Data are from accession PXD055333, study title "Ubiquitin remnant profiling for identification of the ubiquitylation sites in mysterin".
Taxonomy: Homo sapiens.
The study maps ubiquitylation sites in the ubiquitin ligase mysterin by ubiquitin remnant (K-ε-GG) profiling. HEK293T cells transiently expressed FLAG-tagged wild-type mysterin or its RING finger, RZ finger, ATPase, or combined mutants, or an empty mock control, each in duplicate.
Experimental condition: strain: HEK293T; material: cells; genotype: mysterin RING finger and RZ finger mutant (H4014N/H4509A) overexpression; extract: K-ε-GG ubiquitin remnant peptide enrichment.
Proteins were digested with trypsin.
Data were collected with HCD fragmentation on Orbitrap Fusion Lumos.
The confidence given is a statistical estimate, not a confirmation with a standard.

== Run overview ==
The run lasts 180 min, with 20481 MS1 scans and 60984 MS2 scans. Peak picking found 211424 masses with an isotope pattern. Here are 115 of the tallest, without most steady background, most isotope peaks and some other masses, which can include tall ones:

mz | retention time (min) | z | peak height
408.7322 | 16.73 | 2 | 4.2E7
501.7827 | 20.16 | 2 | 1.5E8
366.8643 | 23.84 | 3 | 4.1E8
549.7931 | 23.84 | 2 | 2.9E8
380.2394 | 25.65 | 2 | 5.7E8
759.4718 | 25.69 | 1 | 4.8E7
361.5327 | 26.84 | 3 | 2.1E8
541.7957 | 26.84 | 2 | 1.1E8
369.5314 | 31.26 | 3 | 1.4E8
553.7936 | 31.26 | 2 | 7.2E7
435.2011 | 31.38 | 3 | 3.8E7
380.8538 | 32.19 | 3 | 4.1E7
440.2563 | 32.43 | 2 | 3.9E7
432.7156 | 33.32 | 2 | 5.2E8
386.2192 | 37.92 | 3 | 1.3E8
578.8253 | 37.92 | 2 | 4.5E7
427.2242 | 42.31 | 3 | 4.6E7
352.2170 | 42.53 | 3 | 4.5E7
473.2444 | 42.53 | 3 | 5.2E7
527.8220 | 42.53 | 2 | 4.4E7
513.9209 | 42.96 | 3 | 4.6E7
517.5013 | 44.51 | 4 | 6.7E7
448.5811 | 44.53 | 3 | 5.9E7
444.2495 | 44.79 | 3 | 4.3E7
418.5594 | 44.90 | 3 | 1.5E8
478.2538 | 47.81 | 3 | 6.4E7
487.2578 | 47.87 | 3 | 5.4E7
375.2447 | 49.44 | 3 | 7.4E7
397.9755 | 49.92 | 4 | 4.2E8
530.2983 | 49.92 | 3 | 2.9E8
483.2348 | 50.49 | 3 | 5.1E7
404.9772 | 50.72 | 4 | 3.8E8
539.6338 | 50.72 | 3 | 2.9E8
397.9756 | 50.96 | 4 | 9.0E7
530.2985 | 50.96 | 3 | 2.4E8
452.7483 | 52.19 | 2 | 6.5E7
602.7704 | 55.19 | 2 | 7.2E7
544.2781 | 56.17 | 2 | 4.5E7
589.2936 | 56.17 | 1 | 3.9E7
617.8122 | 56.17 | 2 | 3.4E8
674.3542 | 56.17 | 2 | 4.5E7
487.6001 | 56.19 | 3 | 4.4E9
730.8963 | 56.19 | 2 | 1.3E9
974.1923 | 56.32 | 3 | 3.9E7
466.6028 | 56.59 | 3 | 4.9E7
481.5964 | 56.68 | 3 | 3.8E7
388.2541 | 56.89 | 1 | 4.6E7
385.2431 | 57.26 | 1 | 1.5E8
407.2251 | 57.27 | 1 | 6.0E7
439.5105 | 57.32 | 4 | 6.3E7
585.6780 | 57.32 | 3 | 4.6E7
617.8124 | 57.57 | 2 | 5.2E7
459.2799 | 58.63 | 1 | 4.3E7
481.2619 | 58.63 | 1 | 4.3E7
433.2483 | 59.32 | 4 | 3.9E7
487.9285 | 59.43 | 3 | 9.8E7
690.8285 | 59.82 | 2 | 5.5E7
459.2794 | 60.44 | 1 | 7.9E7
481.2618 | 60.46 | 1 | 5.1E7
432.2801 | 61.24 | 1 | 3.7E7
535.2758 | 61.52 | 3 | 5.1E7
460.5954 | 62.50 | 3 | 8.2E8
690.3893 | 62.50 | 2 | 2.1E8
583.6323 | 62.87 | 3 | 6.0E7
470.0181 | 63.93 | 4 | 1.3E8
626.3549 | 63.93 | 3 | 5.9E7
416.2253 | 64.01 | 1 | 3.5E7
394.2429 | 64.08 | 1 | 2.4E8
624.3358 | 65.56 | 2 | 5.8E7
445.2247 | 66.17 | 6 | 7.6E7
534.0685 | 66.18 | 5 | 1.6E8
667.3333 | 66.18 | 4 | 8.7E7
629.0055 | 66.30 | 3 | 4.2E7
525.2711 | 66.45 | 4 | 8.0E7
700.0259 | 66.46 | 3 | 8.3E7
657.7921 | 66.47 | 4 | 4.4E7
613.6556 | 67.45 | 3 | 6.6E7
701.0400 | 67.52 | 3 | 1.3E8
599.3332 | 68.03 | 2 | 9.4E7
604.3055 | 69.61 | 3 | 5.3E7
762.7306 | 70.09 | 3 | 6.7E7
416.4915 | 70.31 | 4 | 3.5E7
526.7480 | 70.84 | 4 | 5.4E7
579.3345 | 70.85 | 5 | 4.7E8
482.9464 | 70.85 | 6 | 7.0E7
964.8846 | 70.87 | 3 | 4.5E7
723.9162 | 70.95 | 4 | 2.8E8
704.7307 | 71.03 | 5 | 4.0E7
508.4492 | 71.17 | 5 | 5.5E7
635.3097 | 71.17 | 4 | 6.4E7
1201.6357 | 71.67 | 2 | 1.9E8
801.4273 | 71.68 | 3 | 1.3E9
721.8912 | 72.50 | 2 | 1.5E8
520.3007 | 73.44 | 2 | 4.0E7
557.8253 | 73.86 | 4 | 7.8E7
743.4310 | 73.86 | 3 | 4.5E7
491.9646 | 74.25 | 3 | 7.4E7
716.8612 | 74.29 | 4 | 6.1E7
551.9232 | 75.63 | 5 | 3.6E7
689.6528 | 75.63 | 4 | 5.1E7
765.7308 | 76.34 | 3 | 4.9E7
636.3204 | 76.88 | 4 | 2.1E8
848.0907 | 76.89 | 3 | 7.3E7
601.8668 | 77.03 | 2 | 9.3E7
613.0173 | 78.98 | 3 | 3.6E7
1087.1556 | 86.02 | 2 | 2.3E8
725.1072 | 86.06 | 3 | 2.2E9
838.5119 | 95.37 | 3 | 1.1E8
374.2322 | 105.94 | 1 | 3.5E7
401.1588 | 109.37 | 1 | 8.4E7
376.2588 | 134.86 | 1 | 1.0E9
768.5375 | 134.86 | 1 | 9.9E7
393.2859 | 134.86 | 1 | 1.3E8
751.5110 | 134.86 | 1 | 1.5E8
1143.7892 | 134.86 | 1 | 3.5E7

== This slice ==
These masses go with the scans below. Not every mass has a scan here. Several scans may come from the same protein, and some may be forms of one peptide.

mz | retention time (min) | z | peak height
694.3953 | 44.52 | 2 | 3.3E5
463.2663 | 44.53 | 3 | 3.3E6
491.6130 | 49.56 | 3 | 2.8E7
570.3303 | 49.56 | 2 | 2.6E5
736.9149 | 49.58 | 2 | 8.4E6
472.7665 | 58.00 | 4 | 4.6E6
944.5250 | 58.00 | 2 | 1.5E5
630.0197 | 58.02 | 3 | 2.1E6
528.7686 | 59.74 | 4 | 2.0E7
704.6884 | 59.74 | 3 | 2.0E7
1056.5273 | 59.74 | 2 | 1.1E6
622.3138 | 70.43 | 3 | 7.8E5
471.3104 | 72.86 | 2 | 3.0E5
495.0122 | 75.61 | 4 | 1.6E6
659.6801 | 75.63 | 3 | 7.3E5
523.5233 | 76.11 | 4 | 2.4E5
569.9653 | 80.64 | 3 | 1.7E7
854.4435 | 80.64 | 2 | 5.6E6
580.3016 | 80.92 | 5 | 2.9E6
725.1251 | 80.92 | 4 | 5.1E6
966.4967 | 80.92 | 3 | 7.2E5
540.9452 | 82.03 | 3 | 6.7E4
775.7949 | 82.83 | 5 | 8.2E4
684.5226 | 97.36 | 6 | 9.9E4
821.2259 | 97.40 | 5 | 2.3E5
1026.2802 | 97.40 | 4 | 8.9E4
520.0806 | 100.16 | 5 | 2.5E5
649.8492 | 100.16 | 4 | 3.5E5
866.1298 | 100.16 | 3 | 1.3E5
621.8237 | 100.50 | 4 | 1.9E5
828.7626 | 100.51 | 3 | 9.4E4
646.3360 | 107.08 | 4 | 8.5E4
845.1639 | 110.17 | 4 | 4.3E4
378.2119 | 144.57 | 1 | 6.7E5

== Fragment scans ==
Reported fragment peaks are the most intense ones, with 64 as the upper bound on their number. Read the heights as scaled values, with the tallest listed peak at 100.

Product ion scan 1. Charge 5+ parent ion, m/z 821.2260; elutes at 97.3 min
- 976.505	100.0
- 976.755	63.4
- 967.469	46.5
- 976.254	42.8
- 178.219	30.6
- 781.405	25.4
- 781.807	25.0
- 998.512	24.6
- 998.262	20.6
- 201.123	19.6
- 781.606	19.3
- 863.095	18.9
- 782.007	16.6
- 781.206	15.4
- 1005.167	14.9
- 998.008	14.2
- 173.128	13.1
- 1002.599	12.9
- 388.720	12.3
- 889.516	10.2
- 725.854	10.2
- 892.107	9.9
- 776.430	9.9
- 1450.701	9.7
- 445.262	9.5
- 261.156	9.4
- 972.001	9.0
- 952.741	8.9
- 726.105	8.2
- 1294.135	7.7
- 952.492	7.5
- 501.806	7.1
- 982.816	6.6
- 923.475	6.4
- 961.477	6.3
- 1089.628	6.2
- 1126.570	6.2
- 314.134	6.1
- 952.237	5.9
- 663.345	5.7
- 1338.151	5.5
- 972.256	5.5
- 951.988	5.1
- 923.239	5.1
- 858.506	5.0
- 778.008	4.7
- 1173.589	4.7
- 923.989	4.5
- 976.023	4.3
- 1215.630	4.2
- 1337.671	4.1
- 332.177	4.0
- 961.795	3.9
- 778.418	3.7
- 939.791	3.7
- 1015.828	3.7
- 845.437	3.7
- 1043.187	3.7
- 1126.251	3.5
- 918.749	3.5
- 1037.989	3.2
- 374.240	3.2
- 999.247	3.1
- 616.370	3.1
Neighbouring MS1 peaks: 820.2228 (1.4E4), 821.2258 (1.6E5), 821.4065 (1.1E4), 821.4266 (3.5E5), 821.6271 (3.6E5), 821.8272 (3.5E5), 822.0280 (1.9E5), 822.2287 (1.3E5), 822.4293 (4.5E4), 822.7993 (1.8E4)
Top candidate: ISPDTVLHLILPESPGSHEESREYSLEEVK[+114.0429]ELLNK
Probability correct: 0.85
Not ruled out: anything else (prob. 0.15)
Source protein: E3 ubiquitin-protein ligase RNF213 (RNF213, Q63HN8)
Peaks accounted for:
m/z 261.156: y2
m/z 374.240: y3
m/z 616.370: y5
m/z 858.506: y6
m/z 976.023: y15++
m/z 1173.589: y18++
m/z 1294.135: y21++
m/z 863.095: y21+++
m/z 1337.671: y22++
m/z 892.107: y22+++
m/z 1450.701: y24++
m/z 967.469: y24+++
m/z 1005.167: y25+++
m/z 1126.251: y28+++
m/z 781.206: y33^5
m/z 201.123: b2
m/z 1089.628: b10
m/z 781.405: y12-NH3++
m/z 923.989: y14-NH3++
m/z 173.128: a2
m/z 314.134: internal PDT
m/z 663.345: internal PDTVLH

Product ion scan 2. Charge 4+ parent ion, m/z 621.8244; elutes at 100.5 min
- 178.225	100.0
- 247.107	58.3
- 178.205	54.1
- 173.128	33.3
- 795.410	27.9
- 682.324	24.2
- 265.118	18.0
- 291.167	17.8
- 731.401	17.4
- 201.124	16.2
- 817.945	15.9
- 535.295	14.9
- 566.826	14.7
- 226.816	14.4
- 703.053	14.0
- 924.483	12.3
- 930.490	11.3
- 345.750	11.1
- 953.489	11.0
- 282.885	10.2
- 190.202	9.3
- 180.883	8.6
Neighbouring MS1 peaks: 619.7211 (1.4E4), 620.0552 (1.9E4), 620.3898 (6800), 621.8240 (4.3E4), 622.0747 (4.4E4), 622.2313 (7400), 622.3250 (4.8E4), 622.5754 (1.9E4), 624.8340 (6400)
Top candidate: EYSLEEVKELLNK[+114.0429]LM[+15.9949]LMSGK
Probability correct: 0.55
Not ruled out: EYSLEEVK[+114.0429]ELLNKLM[+15.9949]LMSGK (prob. 0.30); EYSLEEVK[+114.0429]ELLNKLMLM[+15.9949]SGK (prob. 0.05)
The peaks do not settle the modification site.
Source protein: E3 ubiquitin-protein ligase RNF213 (RNF213, Q63HN8)
Peaks accounted for (top candidate):
m/z 291.167: y3
m/z 535.295: y5
m/z 682.324: y6
m/z 795.410: y7
m/z 817.945: y13++
m/z 731.401: y18+++
m/z 265.118: a2

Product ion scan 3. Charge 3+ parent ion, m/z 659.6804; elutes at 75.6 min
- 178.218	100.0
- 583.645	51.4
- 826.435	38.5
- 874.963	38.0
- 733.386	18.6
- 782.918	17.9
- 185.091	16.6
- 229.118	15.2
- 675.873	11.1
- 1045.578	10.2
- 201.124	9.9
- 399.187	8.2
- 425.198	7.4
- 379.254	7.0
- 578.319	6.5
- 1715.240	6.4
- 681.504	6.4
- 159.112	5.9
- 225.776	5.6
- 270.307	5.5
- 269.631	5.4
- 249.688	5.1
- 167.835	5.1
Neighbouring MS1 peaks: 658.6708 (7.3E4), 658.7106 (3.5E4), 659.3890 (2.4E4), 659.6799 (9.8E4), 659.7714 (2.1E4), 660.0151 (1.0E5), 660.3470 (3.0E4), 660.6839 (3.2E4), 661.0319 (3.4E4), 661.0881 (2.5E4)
Top candidate: LDPSVDFSAFMKHLKK[+114.0429]
Probability correct: 0.50
Not ruled out: LDPSVDFSAFMKHLK[+114.0429]K (prob. 0.25); LDPSVDFSAFMK[+114.0429]HLKK (prob. 0.15)
The peaks do not settle the modification site.
Source protein: E3 ubiquitin-protein ligase RNF213 (RNF213, Q63HN8)
Peaks accounted for (top candidate):
m/z 675.873: y10++
m/z 733.386: y11++
m/z 782.918: y12++
m/z 826.435: y13++
m/z 874.963: y14++
m/z 583.645: y14+++
m/z 229.118: b2
m/z 201.124: a2
m/z 399.187: internal DPSV

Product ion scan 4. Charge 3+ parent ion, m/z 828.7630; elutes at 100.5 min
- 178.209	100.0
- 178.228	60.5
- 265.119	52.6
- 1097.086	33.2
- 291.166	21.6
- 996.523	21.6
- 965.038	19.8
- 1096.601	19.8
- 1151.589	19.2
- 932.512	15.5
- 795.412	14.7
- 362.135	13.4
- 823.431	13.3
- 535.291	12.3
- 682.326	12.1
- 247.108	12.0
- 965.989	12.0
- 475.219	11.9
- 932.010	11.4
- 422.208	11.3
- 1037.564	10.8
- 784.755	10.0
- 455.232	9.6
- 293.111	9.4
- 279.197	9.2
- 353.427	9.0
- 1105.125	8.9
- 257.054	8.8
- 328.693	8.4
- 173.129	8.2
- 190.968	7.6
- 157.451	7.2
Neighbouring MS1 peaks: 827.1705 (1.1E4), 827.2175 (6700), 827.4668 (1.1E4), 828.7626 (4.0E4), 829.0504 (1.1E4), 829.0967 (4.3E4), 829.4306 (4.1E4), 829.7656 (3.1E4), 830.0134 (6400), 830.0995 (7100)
Top candidate: EYSLEEVKELLNK[+114.0429]LM[+15.9949]LMSGK
Probability correct: 0.98
Not ruled out: none
Source protein: E3 ubiquitin-protein ligase RNF213 (RNF213, Q63HN8)
Peaks accounted for:
m/z 291.166: y3
m/z 422.208: y4
m/z 535.291: y5
m/z 682.326: y6
m/z 795.412: y7
m/z 1037.564: y8
m/z 1151.589: y9
m/z 932.010: y15++
m/z 996.523: y16++
m/z 1096.601: y18++
m/z 293.111: b2
m/z 362.135: b3-H2O
m/z 475.219: b4-H2O
m/z 265.119: a2
m/z 932.512: y15++ iso1

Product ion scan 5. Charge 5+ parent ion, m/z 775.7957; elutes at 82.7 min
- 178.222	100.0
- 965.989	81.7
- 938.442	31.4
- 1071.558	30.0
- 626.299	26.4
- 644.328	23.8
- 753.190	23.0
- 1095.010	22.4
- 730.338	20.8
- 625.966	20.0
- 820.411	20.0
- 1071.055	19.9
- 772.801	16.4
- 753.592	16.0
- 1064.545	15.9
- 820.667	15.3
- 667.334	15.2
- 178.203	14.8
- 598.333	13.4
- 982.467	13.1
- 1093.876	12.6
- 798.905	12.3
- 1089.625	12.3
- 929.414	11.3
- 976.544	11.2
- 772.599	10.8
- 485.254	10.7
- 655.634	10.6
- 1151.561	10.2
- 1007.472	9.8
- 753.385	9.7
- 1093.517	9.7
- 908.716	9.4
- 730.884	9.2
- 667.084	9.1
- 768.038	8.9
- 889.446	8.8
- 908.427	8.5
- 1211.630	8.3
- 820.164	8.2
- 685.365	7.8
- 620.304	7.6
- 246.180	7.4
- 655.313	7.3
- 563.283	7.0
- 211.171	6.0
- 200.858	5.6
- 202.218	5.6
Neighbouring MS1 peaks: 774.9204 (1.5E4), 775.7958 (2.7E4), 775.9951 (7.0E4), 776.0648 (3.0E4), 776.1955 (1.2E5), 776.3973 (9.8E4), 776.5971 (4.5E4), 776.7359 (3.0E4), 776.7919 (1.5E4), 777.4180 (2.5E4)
Top candidate: GGQK[+114.0429]ISPDTVLHLILPESPGSHEESREYSLEEVK
Probability correct: 0.90
Not ruled out: none
Source protein: E3 ubiquitin-protein ligase RNF213 (RNF213, Q63HN8)
Peaks accounted for:
m/z 246.180: y2
m/z 620.304: y10++
m/z 938.442: y16++
m/z 625.966: y16+++
m/z 1095.010: y19++
m/z 730.338: y19+++
m/z 1151.561: y20++
m/z 768.038: y20+++
m/z 1211.630: y31+++
m/z 485.254: b4
m/z 598.333: b5
m/z 685.365: b6
m/z 730.884: b13++
m/z 626.299: y16+++ iso1

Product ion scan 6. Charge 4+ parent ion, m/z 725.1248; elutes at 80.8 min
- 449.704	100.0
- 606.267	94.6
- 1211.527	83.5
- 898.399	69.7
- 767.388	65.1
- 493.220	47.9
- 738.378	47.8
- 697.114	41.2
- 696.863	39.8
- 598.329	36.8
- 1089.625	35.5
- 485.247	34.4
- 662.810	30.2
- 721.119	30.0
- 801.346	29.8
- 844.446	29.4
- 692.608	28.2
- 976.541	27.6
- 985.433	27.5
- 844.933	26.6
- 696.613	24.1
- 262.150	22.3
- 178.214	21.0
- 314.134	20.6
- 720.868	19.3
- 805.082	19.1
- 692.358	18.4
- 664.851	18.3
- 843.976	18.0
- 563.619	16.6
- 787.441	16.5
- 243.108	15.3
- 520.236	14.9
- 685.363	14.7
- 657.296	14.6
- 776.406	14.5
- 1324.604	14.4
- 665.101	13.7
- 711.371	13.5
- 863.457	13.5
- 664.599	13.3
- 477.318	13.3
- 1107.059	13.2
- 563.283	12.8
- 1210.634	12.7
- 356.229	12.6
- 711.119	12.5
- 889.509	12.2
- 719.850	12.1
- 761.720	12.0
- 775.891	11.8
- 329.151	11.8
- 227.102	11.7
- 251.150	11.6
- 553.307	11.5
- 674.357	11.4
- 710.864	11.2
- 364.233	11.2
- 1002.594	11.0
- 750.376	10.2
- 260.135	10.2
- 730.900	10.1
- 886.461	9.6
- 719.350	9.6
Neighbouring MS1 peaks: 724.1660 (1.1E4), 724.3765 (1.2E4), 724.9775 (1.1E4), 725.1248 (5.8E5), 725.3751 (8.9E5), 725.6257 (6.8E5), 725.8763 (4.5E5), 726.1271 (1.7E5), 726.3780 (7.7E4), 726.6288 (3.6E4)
Compared with scan 5, this peptide measures about 977.47 Da lighter. The peaks in common include scan 5's b4, b5, b6 and b13++. Shifted by that mass, divided by the ion's charge: scan 5's y16++ to 449.704 (y8++ here), y19++ to 606.267 (y11++ here), y20++ to 662.810 (y12++ here).
Top candidate: GGQK[+114.0429]ISPDTVLHLILPESPGSHEESR
Probability correct: 0.99
Not ruled out: none
Source protein: E3 ubiquitin-protein ligase RNF213 (RNF213, Q63HN8)
Peaks accounted for:
m/z 262.150: y2
m/z 520.236: y4
m/z 657.296: y5
m/z 329.151: y5++
m/z 801.346: y7
m/z 898.399: y8
m/z 449.704: y8++
m/z 985.433: y9
m/z 493.220: y9++
m/z 1211.527: y11
m/z 606.267: y11++
m/z 1324.604: y12
m/z 662.810: y12++
m/z 719.350: y13++
m/z 775.891: y14++
m/z 563.283: y15+++
m/z 1107.059: y20++
m/z 738.378: y20+++
m/z 767.388: y21+++
m/z 805.082: y22+++
m/z 664.599: y23++++
m/z 696.613: y24++++
m/z 710.864: y25++++
m/z 243.108: b3
m/z 485.247: b4
m/z 598.329: b5
m/z 685.363: b6
m/z 1210.634: b11
m/z 674.357: b12++
m/z 730.900: b13++
m/z 787.441: b14++
m/z 843.976: b15++
m/z 720.868: precursor-NH3++++
m/z 227.102: internal PE
m/z 251.150: internal LH
m/z 314.134: internal PDT
m/z 356.229: internal K[+114.0429]I
m/z 364.233: internal LHL
m/z 477.318: internal LHLI
m/z 563.619: y15+++ iso1
m/z 664.851: y23++++ iso1
m/z 665.101: y23++++ iso2
m/z 696.863: y24++++ iso1
m/z 697.114: y24++++ iso2
m/z 711.119: y25++++ iso1
m/z 711.371: y25++++ iso2
m/z 719.850: y13++ iso1
m/z 721.119: precursor-NH3++++ iso1

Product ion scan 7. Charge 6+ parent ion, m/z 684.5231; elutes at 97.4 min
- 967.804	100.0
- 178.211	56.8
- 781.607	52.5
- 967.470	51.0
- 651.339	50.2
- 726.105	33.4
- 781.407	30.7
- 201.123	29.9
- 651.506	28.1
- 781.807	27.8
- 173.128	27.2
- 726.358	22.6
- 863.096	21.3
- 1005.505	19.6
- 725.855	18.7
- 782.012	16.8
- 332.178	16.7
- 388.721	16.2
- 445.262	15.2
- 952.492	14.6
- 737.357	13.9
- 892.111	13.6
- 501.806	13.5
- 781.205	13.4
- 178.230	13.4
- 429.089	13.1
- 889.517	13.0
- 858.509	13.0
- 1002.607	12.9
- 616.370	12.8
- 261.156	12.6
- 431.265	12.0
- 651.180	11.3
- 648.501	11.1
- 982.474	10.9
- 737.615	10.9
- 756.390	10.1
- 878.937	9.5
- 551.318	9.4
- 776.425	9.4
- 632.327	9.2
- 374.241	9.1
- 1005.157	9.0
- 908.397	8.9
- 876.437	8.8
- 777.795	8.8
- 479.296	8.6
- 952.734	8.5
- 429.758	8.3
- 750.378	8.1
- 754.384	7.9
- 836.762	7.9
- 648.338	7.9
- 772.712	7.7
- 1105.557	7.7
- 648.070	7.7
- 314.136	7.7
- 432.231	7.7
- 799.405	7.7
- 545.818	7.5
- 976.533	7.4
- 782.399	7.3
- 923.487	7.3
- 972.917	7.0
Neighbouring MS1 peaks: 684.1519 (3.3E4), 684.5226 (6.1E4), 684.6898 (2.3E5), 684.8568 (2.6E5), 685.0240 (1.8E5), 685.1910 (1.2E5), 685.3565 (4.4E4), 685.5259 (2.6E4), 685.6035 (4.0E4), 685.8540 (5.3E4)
The same neutral mass as scan 1, in a different charge state and at about the same time. Shared peaks include scan 1's y2, y3, y5, y6, y21+++, y22+++, y24+++ and y25+++.
Top candidate: ISPDTVLHLILPESPGSHEESREYSLEEVK[+114.0429]ELLNK
Probability correct: 0.90
Not ruled out: none
Source protein: E3 ubiquitin-protein ligase RNF213 (RNF213, Q63HN8)
Peaks accounted for:
m/z 261.156: y2
m/z 374.241: y3
m/z 616.370: y5
m/z 858.509: y6
m/z 429.758: y6++
m/z 479.296: y7++
m/z 863.096: y21+++
m/z 892.111: y22+++
m/z 967.470: y24+++
m/z 1005.157: y25+++
m/z 201.123: b2
m/z 432.231: b8++
m/z 976.533: b9
m/z 781.407: y12-NH3++
m/z 923.487: y14-H2O++
m/z 173.128: a2
m/z 314.136: internal PDT
m/z 967.804: y24+++ iso1

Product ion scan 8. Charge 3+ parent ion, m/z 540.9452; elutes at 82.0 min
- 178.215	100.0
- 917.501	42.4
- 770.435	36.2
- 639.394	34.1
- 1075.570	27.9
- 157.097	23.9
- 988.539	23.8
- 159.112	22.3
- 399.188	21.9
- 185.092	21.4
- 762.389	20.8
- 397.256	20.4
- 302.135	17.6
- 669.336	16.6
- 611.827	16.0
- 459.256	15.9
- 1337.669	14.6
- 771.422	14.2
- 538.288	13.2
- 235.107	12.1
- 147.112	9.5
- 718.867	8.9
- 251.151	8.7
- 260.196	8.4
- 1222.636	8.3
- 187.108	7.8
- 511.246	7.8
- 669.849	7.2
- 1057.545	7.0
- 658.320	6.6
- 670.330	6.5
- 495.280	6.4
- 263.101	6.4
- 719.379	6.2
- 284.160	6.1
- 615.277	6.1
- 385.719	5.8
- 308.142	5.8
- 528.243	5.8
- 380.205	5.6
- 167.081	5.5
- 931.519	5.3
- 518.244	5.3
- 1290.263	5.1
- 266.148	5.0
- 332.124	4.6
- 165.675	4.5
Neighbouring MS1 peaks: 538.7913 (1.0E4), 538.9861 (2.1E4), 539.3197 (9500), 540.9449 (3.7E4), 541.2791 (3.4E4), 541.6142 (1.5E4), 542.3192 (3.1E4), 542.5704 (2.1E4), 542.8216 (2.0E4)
Top candidate: PSVDFSAFMK[+114.0429]HLK
Probability correct: 0.99
Not ruled out: none
Source protein: E3 ubiquitin-protein ligase RNF213 (RNF213, Q63HN8)
Peaks accounted for:
m/z 147.112: y1
m/z 260.196: y2
m/z 397.256: y3
m/z 639.394: y4
m/z 770.435: y5
m/z 385.719: y5++
m/z 917.501: y6
m/z 459.256: y6++
m/z 988.539: y7
m/z 1075.570: y8
m/z 538.288: y8++
m/z 1222.636: y9
m/z 611.827: y9++
m/z 1337.669: y10
m/z 669.336: y10++
m/z 718.867: y11++
m/z 762.389: y12++
m/z 185.092: b2
m/z 284.160: b3
m/z 399.188: b4
m/z 167.081: b2-H2O
m/z 266.148: b3-H2O
m/z 528.243: b5-H2O
m/z 615.277: b6-H2O
m/z 157.097: a2
m/z 159.112: internal SV-CO
m/z 187.108: internal SV
m/z 235.107: internal FS
m/z 251.151: internal HL
m/z 263.101: internal DF
m/z 302.135: internal SVD
m/z 380.205: internal K[+114.0429]H
m/z 511.246: internal MK[+114.0429]H

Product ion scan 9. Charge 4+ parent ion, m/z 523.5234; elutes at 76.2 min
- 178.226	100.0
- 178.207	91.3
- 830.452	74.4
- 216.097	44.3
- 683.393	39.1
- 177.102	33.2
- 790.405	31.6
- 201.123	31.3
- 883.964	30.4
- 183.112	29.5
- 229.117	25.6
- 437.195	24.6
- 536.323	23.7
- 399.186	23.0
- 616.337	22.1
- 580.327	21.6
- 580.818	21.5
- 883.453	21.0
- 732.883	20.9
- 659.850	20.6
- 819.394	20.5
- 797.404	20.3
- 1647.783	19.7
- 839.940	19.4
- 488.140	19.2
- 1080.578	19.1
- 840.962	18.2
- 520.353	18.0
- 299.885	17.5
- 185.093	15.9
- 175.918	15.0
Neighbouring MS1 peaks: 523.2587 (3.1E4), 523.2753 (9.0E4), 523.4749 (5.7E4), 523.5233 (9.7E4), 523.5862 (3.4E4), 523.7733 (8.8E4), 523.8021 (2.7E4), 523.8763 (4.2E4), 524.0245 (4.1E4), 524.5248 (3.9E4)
Top candidate: LDPSVDFSAFMK[+114.0429]HLK[+114.0429]K
Probability correct: 0.25
Not ruled out: LDPSVDFSAFMKHLK[+114.0429]K[+114.0429] (prob. 0.05); anything else (prob. 0.70)
The peaks do not settle the modification site.
Source protein: E3 ubiquitin-protein ligase RNF213 (RNF213, Q63HN8), if the peptide is right
Peaks accounted for (top candidate):
m/z 580.327: y7++
m/z 732.883: y10++
m/z 790.405: y11++
m/z 839.940: y12++
m/z 883.453: y13++
m/z 229.117: b2
m/z 201.123: a2

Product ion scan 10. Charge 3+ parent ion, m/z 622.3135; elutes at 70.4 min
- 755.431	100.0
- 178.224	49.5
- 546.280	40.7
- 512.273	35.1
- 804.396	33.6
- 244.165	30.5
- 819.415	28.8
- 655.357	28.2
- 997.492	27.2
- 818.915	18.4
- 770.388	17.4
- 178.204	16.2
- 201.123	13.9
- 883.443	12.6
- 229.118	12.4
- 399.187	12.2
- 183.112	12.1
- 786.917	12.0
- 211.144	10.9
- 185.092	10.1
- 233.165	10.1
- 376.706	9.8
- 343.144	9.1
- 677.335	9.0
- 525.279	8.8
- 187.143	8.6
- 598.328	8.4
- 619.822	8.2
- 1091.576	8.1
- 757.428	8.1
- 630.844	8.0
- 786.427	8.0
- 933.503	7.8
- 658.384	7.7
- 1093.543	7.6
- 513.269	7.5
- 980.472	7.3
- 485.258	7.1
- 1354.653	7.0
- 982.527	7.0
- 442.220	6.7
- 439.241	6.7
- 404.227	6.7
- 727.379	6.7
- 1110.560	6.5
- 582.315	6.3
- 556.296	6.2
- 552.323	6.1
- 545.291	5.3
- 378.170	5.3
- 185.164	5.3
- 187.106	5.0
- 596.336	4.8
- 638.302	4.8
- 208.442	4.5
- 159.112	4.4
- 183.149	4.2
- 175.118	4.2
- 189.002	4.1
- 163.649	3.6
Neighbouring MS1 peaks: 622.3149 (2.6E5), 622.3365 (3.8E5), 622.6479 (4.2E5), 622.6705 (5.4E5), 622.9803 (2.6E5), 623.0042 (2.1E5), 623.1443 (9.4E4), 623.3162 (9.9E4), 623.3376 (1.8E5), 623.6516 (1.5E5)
Top candidate: LDPSVDFSAFM[+15.9949]KHLK[+114.0429]
Probability correct: 0.75
Not ruled out: LDPSVDFSAFM[+15.9949]K[+114.0429]HLK (prob. 0.25)
The peaks do not settle the modification site.
Source protein: E3 ubiquitin-protein ligase RNF213 (RNF213, Q63HN8)
Peaks accounted for (top candidate):
m/z 786.427: y5
m/z 933.503: y6
m/z 1091.576: y8
m/z 546.280: y8++
m/z 619.822: y9++
m/z 677.335: y10++
m/z 770.388: y12++
m/z 818.915: y13++
m/z 229.118: b2
m/z 512.273: b5
m/z 1354.653: b12
m/z 786.917: y13-CH4SO++
m/z 201.123: a2
m/z 399.187: internal DPSV
m/z 819.415: y13++ iso1

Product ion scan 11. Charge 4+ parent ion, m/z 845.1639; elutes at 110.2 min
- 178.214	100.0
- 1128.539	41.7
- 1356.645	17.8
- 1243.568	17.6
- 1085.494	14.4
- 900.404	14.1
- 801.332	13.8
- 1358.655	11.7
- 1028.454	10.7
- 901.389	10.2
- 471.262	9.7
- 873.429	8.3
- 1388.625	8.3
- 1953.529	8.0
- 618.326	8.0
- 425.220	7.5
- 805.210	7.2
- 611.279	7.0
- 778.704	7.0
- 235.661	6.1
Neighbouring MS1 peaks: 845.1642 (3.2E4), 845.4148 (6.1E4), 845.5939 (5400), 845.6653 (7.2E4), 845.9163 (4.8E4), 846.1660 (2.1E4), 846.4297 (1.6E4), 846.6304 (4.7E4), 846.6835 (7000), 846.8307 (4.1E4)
Top candidate: VAC[+57.0215]FHDAVQGYASLLFK[+114.0429]LDPSVDFSAFMK
Probability correct: 0.90
Not ruled out: none
Source protein: E3 ubiquitin-protein ligase RNF213 (RNF213, Q63HN8)
Peaks accounted for:
m/z 425.220: y3
m/z 1128.539: y10
m/z 1243.568: y11
m/z 1356.645: y12
m/z 873.429: y14++
m/z 801.332: b7
m/z 900.404: b8
m/z 1028.454: b9
m/z 1085.494: b10
m/z 618.326: internal FK[+114.0429]LD

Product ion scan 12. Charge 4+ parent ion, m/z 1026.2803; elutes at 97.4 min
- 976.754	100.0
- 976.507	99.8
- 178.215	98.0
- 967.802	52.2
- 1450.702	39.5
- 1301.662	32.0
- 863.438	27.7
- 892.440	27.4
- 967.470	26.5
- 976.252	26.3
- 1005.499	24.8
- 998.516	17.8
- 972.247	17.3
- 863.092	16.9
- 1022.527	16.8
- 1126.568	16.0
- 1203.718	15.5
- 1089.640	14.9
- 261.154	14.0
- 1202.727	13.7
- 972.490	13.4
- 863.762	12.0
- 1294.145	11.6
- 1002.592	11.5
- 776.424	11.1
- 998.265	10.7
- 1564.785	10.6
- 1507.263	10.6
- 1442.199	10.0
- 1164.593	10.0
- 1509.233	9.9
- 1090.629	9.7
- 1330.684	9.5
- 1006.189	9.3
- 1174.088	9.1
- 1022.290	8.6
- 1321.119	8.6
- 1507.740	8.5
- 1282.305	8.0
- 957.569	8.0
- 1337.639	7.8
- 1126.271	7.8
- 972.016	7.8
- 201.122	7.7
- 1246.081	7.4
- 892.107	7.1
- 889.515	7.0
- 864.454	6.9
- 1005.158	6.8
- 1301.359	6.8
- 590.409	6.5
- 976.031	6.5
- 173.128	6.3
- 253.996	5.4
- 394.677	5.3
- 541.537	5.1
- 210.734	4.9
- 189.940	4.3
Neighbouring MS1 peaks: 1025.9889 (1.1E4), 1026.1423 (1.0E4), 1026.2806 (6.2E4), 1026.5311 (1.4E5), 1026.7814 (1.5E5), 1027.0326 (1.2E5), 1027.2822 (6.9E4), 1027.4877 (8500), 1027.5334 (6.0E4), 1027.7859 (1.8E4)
Top candidate: ISPDTVLHLILPESPGSHEESREYSLEEVK[+114.0429]ELLNK
Probability correct: 0.40
Not ruled out: ISPDTVLHLILPESPGSHEESREYSLEEVKELLNK[+114.0429] (prob. 0.20); anything else (prob. 0.40)
The peaks do not settle the modification site.
Source protein: E3 ubiquitin-protein ligase RNF213 (RNF213, Q63HN8), if the peptide is right
Peaks accounted for (top candidate):
m/z 261.154: y2
m/z 957.569: y7
m/z 1294.145: y21++
m/z 863.092: y21+++
m/z 1337.639: y22++
m/z 892.107: y22+++
m/z 1450.702: y24++
m/z 967.470: y24+++
m/z 1507.263: y25++
m/z 1005.158: y25+++
m/z 976.252: y33++++
m/z 201.122: b2
m/z 1089.640: b10
m/z 1202.727: b11
m/z 1164.593: y18-H2O++
m/z 1442.199: y24-NH3++
m/z 1564.785: b28-NH3++
m/z 173.128: a2
m/z 967.802: y24+++ iso1
m/z 976.507: y33++++ iso1
m/z 976.754: y33++++ iso2

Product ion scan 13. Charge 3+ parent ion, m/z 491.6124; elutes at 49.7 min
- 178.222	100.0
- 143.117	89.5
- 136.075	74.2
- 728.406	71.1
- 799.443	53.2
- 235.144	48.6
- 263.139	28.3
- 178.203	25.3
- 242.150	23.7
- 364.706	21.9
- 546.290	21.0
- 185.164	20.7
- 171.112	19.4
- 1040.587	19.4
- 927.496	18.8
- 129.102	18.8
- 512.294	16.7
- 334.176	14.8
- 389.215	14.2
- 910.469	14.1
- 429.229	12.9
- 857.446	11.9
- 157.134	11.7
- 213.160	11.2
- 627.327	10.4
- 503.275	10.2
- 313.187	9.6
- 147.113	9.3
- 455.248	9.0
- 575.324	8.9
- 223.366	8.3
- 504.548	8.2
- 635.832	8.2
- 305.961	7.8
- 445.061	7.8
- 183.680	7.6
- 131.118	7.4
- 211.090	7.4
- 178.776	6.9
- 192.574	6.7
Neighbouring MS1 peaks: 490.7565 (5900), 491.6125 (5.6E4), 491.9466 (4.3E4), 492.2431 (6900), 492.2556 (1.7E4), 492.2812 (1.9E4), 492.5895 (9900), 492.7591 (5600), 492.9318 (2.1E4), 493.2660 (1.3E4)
Top candidate: GIYVIQAPK[+114.0429]GGQK
Probability correct: 0.99
Not ruled out: none
Source protein: E3 ubiquitin-protein ligase RNF213 (RNF213, Q63HN8)
Peaks accounted for:
m/z 147.113: y1
m/z 389.215: y4
m/z 728.406: y6
m/z 364.706: y6++
m/z 799.443: y7
m/z 927.496: y8
m/z 1040.587: y9
m/z 171.112: b2
m/z 334.176: b3
m/z 129.102: y1-H2O
m/z 910.469: y8-NH3
m/z 143.117: a2
m/z 185.164: internal VI-CO
m/z 213.160: internal VI
m/z 235.144: internal YV-CO
m/z 242.150: internal IQ
m/z 263.139: internal YV
m/z 313.187: internal IQA
m/z 136.075: imm Y

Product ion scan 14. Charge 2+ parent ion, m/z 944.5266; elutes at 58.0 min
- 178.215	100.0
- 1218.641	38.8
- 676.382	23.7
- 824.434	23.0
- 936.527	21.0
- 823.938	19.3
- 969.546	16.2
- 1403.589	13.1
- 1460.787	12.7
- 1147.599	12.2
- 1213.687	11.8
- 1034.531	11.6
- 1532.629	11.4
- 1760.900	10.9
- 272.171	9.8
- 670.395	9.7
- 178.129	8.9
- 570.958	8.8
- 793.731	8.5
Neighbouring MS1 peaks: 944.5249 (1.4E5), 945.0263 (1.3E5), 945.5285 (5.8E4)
Top candidate: KLWK[+114.0429]ALDKDQYLPR
Probability correct: 0.99
Not ruled out: none
Source protein: E3 ubiquitin-protein ligase RNF213 (RNF213, Q63HN8)
Peaks accounted for:
m/z 272.171: y2
m/z 676.382: y5
m/z 1034.531: y8
m/z 1147.599: y9
m/z 1218.641: y10
m/z 1460.787: y11
m/z 823.938: y12++
m/z 670.395: b4
m/z 969.546: b7
m/z 824.434: y12++ iso1

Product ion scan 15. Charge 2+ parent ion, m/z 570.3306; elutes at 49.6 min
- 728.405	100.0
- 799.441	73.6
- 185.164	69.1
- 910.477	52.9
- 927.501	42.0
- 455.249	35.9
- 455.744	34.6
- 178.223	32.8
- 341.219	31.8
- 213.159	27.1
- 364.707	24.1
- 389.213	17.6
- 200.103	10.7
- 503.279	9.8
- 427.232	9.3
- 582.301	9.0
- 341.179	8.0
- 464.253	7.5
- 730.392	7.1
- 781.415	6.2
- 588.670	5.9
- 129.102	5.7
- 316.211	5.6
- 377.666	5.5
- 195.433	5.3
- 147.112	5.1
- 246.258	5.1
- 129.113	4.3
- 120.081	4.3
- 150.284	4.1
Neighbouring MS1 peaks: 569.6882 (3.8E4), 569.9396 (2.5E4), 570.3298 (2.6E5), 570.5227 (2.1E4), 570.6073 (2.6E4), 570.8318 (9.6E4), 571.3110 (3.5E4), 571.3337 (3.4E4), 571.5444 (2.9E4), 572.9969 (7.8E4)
Against scan 13, the neutral mass is about 333.17 Da lighter. The two peak together, so the shorter may have broken off the longer in the ion source. The peaks in common include scan 13's y1, y4, y6, y6++, y7 and y8.
Top candidate: VIQAPK[+114.0429]GGQK
Probability correct: 0.99
Not ruled out: none
Source protein: E3 ubiquitin-protein ligase RNF213 (RNF213, Q63HN8)
Peaks accounted for:
m/z 147.112: y1
m/z 389.213: y4
m/z 728.405: y6
m/z 364.707: y6++
m/z 799.441: y7
m/z 927.501: y8
m/z 464.253: y8++
m/z 213.159: b2
m/z 341.219: b3
m/z 129.102: y1-H2O
m/z 910.477: y8-NH3
m/z 455.744: y8-NH3++
m/z 185.164: a2
m/z 200.103: internal QA
m/z 582.301: internal PK[+114.0429]GGQ

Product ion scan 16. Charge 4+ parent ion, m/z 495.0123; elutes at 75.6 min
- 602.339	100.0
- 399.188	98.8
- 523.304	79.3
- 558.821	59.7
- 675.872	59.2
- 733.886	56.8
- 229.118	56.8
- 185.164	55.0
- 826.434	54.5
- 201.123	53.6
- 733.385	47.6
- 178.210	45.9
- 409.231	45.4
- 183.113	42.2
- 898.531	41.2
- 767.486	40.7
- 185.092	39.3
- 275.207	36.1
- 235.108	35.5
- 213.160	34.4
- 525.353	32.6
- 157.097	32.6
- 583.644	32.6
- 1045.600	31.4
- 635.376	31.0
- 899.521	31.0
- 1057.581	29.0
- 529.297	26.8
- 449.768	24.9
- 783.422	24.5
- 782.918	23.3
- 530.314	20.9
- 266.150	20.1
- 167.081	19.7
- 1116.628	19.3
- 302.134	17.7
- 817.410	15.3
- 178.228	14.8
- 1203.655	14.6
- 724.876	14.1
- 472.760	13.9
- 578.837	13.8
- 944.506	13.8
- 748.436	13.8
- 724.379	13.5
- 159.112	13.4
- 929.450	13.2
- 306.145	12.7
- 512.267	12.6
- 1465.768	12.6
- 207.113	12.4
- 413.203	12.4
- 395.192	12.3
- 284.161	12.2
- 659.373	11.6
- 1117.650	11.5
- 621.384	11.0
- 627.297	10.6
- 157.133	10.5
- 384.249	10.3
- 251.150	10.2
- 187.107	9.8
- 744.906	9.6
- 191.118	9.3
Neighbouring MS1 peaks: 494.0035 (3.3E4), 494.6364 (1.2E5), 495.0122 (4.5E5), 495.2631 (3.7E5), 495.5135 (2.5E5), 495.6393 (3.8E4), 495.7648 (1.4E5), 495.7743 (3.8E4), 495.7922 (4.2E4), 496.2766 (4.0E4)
Top candidate: LDPSVDFSAFMK[+114.0429]HLKK
Probability correct: 0.98
Not ruled out: none
Source protein: E3 ubiquitin-protein ligase RNF213 (RNF213, Q63HN8)
Peaks accounted for:
m/z 275.207: y2
m/z 525.353: y4
m/z 767.486: y5
m/z 384.249: y5++
m/z 898.531: y6
m/z 449.768: y6++
m/z 1045.600: y7
m/z 523.304: y7++
m/z 1116.628: y8
m/z 558.821: y8++
m/z 1203.655: y9
m/z 602.339: y9++
m/z 675.872: y10++
m/z 1465.768: y11
m/z 733.385: y11++
m/z 782.918: y12++
m/z 826.434: y13++
m/z 583.644: y14+++
m/z 229.118: b2
m/z 413.203: b4
m/z 512.267: b5
m/z 627.297: b6
m/z 724.379: y11-H2O++
m/z 724.876: y11-NH3++
m/z 395.192: b4-H2O
m/z 201.123: a2
m/z 157.097: internal PS-CO
m/z 159.112: internal SV-CO
m/z 167.081: internal PS-H2O
m/z 185.092: internal PS
m/z 187.107: internal SV
m/z 207.113: internal FS-CO
m/z 235.108: internal FS
m/z 251.150: internal HL
m/z 266.150: internal PSV-H2O
m/z 284.161: internal PSV
m/z 302.134: internal SVD
m/z 306.145: internal FSA
m/z 399.188: internal DPSV
m/z 621.384: internal K[+114.0429]HLK
m/z 733.886: y11++ iso1
m/z 783.422: y12++ iso1

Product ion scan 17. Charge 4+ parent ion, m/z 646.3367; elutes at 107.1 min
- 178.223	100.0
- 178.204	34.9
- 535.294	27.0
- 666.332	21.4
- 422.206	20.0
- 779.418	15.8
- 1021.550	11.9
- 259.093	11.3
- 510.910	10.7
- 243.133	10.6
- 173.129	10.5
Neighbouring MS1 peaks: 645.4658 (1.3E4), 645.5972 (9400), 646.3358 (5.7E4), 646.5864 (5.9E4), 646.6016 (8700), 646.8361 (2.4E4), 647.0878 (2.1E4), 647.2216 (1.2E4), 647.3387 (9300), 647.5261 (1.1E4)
Top candidate: EYSLEEVK[+114.0429]ELLNK[+114.0429]LMLMSGK
Probability correct: 0.35
Not ruled out: anything else (prob. 0.65)
Source protein: E3 ubiquitin-protein ligase RNF213 (RNF213, Q63HN8), if the peptide is right
Peaks accounted for:
m/z 422.206: y4
m/z 535.294: y5
m/z 666.332: y6
m/z 779.418: y7
m/z 1021.550: y8

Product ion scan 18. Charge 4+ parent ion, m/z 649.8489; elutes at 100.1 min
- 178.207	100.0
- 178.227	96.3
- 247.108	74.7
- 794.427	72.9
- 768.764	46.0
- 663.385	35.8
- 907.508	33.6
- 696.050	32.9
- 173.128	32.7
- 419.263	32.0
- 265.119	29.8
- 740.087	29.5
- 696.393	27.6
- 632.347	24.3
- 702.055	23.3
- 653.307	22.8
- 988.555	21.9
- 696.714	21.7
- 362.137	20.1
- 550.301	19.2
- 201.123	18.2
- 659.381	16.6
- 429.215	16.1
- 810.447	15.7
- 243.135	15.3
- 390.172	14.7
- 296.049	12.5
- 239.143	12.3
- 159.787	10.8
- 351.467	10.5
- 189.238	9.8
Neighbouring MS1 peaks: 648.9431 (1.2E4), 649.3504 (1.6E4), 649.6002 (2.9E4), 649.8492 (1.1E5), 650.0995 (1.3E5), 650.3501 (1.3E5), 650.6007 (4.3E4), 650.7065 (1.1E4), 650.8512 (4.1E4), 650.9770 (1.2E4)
Top candidate: EYSLEEVKELLNK[+114.0429]LMLMSGKK
Probability correct: 0.85
Not ruled out: anything else (prob. 0.15)
Source protein: E3 ubiquitin-protein ligase RNF213 (RNF213, Q63HN8)
Peaks accounted for:
m/z 419.263: y4
m/z 550.301: y5
m/z 663.385: y6
m/z 794.427: y7
m/z 907.508: y8
m/z 632.347: y10++
m/z 702.055: y17+++
m/z 768.764: y19+++
m/z 362.137: b3-H2O
m/z 265.119: a2

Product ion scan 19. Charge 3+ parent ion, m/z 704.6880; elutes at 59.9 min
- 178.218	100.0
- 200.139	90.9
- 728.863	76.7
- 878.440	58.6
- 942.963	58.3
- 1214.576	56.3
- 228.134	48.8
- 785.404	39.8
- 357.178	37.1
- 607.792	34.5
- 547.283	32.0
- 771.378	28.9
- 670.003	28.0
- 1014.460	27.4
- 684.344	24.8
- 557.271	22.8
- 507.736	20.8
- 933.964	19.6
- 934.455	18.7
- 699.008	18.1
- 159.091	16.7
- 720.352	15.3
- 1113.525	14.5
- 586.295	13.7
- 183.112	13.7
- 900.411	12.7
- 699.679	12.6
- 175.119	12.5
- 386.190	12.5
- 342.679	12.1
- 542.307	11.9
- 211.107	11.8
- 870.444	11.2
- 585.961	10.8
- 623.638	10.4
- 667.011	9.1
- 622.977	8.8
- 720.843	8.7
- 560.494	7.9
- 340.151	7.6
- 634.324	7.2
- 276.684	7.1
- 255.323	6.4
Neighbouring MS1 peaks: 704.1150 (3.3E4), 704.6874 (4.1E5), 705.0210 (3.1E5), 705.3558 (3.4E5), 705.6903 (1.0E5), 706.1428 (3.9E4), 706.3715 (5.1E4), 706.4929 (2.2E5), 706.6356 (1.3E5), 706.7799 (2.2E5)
Top candidate: NLEWLK[+114.0429]TVNESHGSVER
Probability correct: 0.99
Not ruled out: none
Source protein: E3 ubiquitin-protein ligase RNF213 (RNF213, Q63HN8)
Peaks accounted for:
m/z 175.119: y1
m/z 547.283: y5
m/z 684.344: y6
m/z 342.679: y6++
m/z 771.378: y7
m/z 386.190: y7++
m/z 900.411: y8
m/z 1014.460: y9
m/z 507.736: y9++
m/z 1113.525: y10
m/z 557.271: y10++
m/z 1214.576: y11
m/z 607.792: y11++
m/z 728.863: y12++
m/z 785.404: y13++
m/z 878.440: y14++
m/z 585.961: y14+++
m/z 942.963: y15++
m/z 228.134: b2
m/z 357.178: b3
m/z 720.352: y12-NH3++
m/z 933.964: y15-H2O++
m/z 934.455: y15-NH3++
m/z 211.107: b2-NH3
m/z 340.151: b3-NH3
m/z 200.139: a2
m/z 699.008: precursor-NH3+++
m/z 542.307: internal WLK[+114.0429]
m/z 159.091: imm W
m/z 586.295: y14+++ iso1

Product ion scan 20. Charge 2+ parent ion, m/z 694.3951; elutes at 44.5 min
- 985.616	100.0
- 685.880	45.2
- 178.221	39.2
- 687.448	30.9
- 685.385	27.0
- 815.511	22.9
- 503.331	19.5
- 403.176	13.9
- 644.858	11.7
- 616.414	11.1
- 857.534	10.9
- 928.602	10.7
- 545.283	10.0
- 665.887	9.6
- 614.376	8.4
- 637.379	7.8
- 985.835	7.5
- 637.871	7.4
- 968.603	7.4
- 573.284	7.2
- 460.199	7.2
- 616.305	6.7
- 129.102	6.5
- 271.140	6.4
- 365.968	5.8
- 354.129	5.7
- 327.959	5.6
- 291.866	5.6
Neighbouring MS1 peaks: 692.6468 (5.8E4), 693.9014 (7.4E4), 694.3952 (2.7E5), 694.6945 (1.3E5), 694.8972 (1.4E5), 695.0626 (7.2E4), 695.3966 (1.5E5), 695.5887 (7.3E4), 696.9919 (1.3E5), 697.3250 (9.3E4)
Top candidate: C[+57.0215]K[+114.0429]GLQALSLRK
Probability correct: 0.99
Not ruled out: none
Source protein: E3 ubiquitin-protein ligase RNF213 (RNF213, Q63HN8)
Peaks accounted for:
m/z 503.331: y4
m/z 616.414: y5
m/z 687.448: y6
m/z 815.511: y7
m/z 928.602: y8
m/z 985.616: y9
m/z 614.376: y10++
m/z 403.176: b2
m/z 460.199: b3
m/z 573.284: b4
m/z 129.102: y1-H2O
m/z 685.385: precursor-H2O++
m/z 685.880: precursor-NH3++

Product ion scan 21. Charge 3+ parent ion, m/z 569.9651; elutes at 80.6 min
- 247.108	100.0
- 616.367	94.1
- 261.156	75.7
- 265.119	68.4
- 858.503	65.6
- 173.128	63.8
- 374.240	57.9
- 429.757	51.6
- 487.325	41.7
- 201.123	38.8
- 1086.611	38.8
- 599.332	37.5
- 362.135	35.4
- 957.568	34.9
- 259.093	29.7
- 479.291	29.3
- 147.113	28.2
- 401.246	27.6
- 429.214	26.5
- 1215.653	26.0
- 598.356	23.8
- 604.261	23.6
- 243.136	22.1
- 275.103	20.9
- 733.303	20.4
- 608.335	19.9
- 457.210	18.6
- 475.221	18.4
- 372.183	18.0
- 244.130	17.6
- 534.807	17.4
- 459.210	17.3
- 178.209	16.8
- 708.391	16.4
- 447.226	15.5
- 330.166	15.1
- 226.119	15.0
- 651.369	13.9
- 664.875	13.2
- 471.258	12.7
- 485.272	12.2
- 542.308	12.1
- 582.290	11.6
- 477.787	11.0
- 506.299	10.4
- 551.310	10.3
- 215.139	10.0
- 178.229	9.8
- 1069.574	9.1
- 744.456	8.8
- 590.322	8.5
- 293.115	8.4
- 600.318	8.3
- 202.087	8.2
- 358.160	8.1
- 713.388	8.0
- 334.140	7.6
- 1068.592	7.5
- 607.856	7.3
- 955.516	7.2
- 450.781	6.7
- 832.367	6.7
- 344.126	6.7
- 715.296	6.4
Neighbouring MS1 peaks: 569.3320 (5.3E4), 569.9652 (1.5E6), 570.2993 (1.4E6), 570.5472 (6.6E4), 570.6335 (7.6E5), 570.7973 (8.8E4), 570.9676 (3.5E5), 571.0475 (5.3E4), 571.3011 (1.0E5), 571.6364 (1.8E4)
Against scan 1, the neutral mass is about 2394.22 Da lighter. Shared peaks include scan 1's y2, y3, y5 and y6.
Top candidate: EYSLEEVK[+114.0429]ELLNK
Probability correct: 0.99
Not ruled out: none
Source protein: E3 ubiquitin-protein ligase RNF213 (RNF213, Q63HN8)
Peaks accounted for:
m/z 147.113: y1
m/z 261.156: y2
m/z 374.240: y3
m/z 487.325: y4
m/z 616.367: y5
m/z 858.503: y6
m/z 429.757: y6++
m/z 957.568: y7
m/z 479.291: y7++
m/z 1086.611: y8
m/z 1215.653: y9
m/z 608.335: y9++
m/z 664.875: y10++
m/z 708.391: y11++
m/z 293.115: b2
m/z 244.130: y2-NH3
m/z 598.356: y5-H2O
m/z 534.807: y8-H2O++
m/z 275.103: b2-H2O
m/z 362.135: b3-H2O
m/z 475.221: b4-H2O
m/z 604.261: b5-H2O
m/z 733.303: b6-H2O
m/z 832.367: b7-H2O
m/z 265.119: a2
m/z 173.128: internal SL-CO
m/z 201.123: internal SL
m/z 215.139: internal LE-CO
m/z 243.136: internal LE
m/z 259.093: internal EE
m/z 330.166: internal SLE
m/z 358.160: internal EEV
m/z 459.210: internal SLEE
m/z 471.258: internal EVK[+114.0429]
m/z 485.272: internal K[+114.0429]EL

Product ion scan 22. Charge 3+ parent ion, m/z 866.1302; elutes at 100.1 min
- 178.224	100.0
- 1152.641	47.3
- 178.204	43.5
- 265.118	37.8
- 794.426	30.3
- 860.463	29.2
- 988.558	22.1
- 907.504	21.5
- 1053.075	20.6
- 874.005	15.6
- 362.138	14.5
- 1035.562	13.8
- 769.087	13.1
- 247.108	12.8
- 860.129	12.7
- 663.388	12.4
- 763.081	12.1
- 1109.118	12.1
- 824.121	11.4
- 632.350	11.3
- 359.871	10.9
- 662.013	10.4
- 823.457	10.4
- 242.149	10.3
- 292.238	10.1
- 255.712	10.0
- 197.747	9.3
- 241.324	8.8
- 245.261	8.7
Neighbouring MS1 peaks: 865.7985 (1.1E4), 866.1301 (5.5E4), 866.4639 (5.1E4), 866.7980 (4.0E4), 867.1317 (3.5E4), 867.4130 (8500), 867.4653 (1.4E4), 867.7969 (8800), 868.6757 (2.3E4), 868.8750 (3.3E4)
The same neutral mass as scan 18, in a different charge state and at about the same time. Shared peaks include that scan's y6, y7, y8 and y10++.
Top candidate: EYSLEEVKELLNK[+114.0429]LMLMSGKK
Probability correct: 0.80
Not ruled out: EYSLEEVK[+114.0429]ELLNKLMLMSGKK (prob. 0.10)
The peaks do not settle the modification site.
Source protein: E3 ubiquitin-protein ligase RNF213 (RNF213, Q63HN8)
Peaks accounted for (top candidate):
m/z 663.388: y6
m/z 794.426: y7
m/z 907.504: y8
m/z 632.350: y10++
m/z 874.005: y14++
m/z 1109.118: y18++
m/z 1152.641: y19++
m/z 362.138: b3-H2O
m/z 265.118: a2
m/z 860.129: precursor-H2O+++
m/z 860.463: precursor-NH3+++

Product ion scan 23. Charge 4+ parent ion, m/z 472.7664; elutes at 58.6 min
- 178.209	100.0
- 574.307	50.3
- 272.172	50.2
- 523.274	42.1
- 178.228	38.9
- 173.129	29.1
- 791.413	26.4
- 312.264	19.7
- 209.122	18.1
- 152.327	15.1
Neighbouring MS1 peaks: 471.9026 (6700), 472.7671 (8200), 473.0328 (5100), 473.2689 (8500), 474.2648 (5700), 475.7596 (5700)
Top candidate: K[+114.0429]LWKALDKDQYLPR
Probability correct: 0.35
Not ruled out: KLWK[+114.0429]ALDKDQYLPR (prob. 0.15); KLWKALDK[+114.0429]DQYLPR (prob. 0.05); anything else (prob. 0.45)
The peaks do not settle the modification site.
Source protein: E3 ubiquitin-protein ligase RNF213 (RNF213, Q63HN8), if the peptide is right
Peaks accounted for (top candidate):
m/z 272.172: y2
m/z 791.413: y6
m/z 574.307: y9++

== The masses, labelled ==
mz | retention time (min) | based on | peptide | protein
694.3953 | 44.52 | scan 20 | C[+57.0215]K[+114.0429]GLQALSLRK | RNF213
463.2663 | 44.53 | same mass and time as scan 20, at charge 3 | C[+57.0215]K[+114.0429]GLQALSLRK | RNF213
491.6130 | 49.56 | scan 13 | GIYVIQAPK[+114.0429]GGQK | RNF213
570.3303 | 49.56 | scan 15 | VIQAPK[+114.0429]GGQK | RNF213
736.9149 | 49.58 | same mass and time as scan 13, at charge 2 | GIYVIQAPK[+114.0429]GGQK | RNF213
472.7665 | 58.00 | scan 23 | K[+114.0429]LWKALDKDQYLPR (only a guess) | RNF213, if the peptide is right
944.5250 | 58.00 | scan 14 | KLWK[+114.0429]ALDKDQYLPR | RNF213
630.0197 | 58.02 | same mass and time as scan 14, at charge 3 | KLWK[+114.0429]ALDKDQYLPR | RNF213
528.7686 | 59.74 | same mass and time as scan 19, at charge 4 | NLEWLK[+114.0429]TVNESHGSVER | RNF213
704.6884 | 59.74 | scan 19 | NLEWLK[+114.0429]TVNESHGSVER | RNF213
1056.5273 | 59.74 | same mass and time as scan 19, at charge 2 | NLEWLK[+114.0429]TVNESHGSVER | RNF213
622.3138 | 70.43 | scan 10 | LDPSVDFSAFM[+15.9949]KHLK[+114.0429] (site uncertain) | RNF213
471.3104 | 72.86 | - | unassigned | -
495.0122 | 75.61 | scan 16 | LDPSVDFSAFMK[+114.0429]HLKK | RNF213
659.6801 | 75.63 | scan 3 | LDPSVDFSAFMKHLKK[+114.0429] (site uncertain) | RNF213
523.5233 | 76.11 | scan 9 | LDPSVDFSAFMK[+114.0429]HLK[+114.0429]K (only a guess) | RNF213, if the peptide is right
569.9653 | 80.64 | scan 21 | EYSLEEVK[+114.0429]ELLNK | RNF213
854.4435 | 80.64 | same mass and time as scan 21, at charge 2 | EYSLEEVK[+114.0429]ELLNK | RNF213
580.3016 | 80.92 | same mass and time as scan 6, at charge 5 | GGQK[+114.0429]ISPDTVLHLILPESPGSHEESR | RNF213
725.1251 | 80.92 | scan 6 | GGQK[+114.0429]ISPDTVLHLILPESPGSHEESR | RNF213
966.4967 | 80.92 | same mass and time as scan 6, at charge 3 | GGQK[+114.0429]ISPDTVLHLILPESPGSHEESR | RNF213
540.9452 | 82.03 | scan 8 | PSVDFSAFMK[+114.0429]HLK | RNF213
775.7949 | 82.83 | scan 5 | GGQK[+114.0429]ISPDTVLHLILPESPGSHEESREYSLEEVK | RNF213
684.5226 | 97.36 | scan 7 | ISPDTVLHLILPESPGSHEESREYSLEEVK[+114.0429]ELLNK | RNF213
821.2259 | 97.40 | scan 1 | ISPDTVLHLILPESPGSHEESREYSLEEVK[+114.0429]ELLNK | RNF213
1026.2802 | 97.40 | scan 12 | ISPDTVLHLILPESPGSHEESREYSLEEVK[+114.0429]ELLNK (only a guess) | RNF213, if the peptide is right
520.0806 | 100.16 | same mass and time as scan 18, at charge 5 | EYSLEEVKELLNK[+114.0429]LMLMSGKK | RNF213
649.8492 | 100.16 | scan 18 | EYSLEEVKELLNK[+114.0429]LMLMSGKK | RNF213
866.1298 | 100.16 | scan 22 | EYSLEEVKELLNK[+114.0429]LMLMSGKK (site uncertain) | RNF213
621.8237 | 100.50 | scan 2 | EYSLEEVKELLNK[+114.0429]LM[+15.9949]LMSGK (site uncertain) | RNF213
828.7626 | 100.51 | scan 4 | EYSLEEVKELLNK[+114.0429]LM[+15.9949]LMSGK | RNF213
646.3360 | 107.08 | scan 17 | EYSLEEVK[+114.0429]ELLNK[+114.0429]LMLMSGK (only a guess) | RNF213, if the peptide is right
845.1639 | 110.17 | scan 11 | VAC[+57.0215]FHDAVQGYASLLFK[+114.0429]LDPSVDFSAFMK | RNF213
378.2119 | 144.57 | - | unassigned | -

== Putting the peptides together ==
- Scans 1, 2, 3, 4, 5, 6, 7, 8, 10, 11, 13, 14, 15, 16, 18, 19, 20, 21 and 22: 15 peptides of E3 ubiquitin-protein ligase RNF213 (RNF213, Q63HN8). These scans cover residues 1415-1425, 1462-1507, 1515-1531 and 1544-1599 of its 5207 residues. Scans 9, 12, 17 and 23 may belong here too.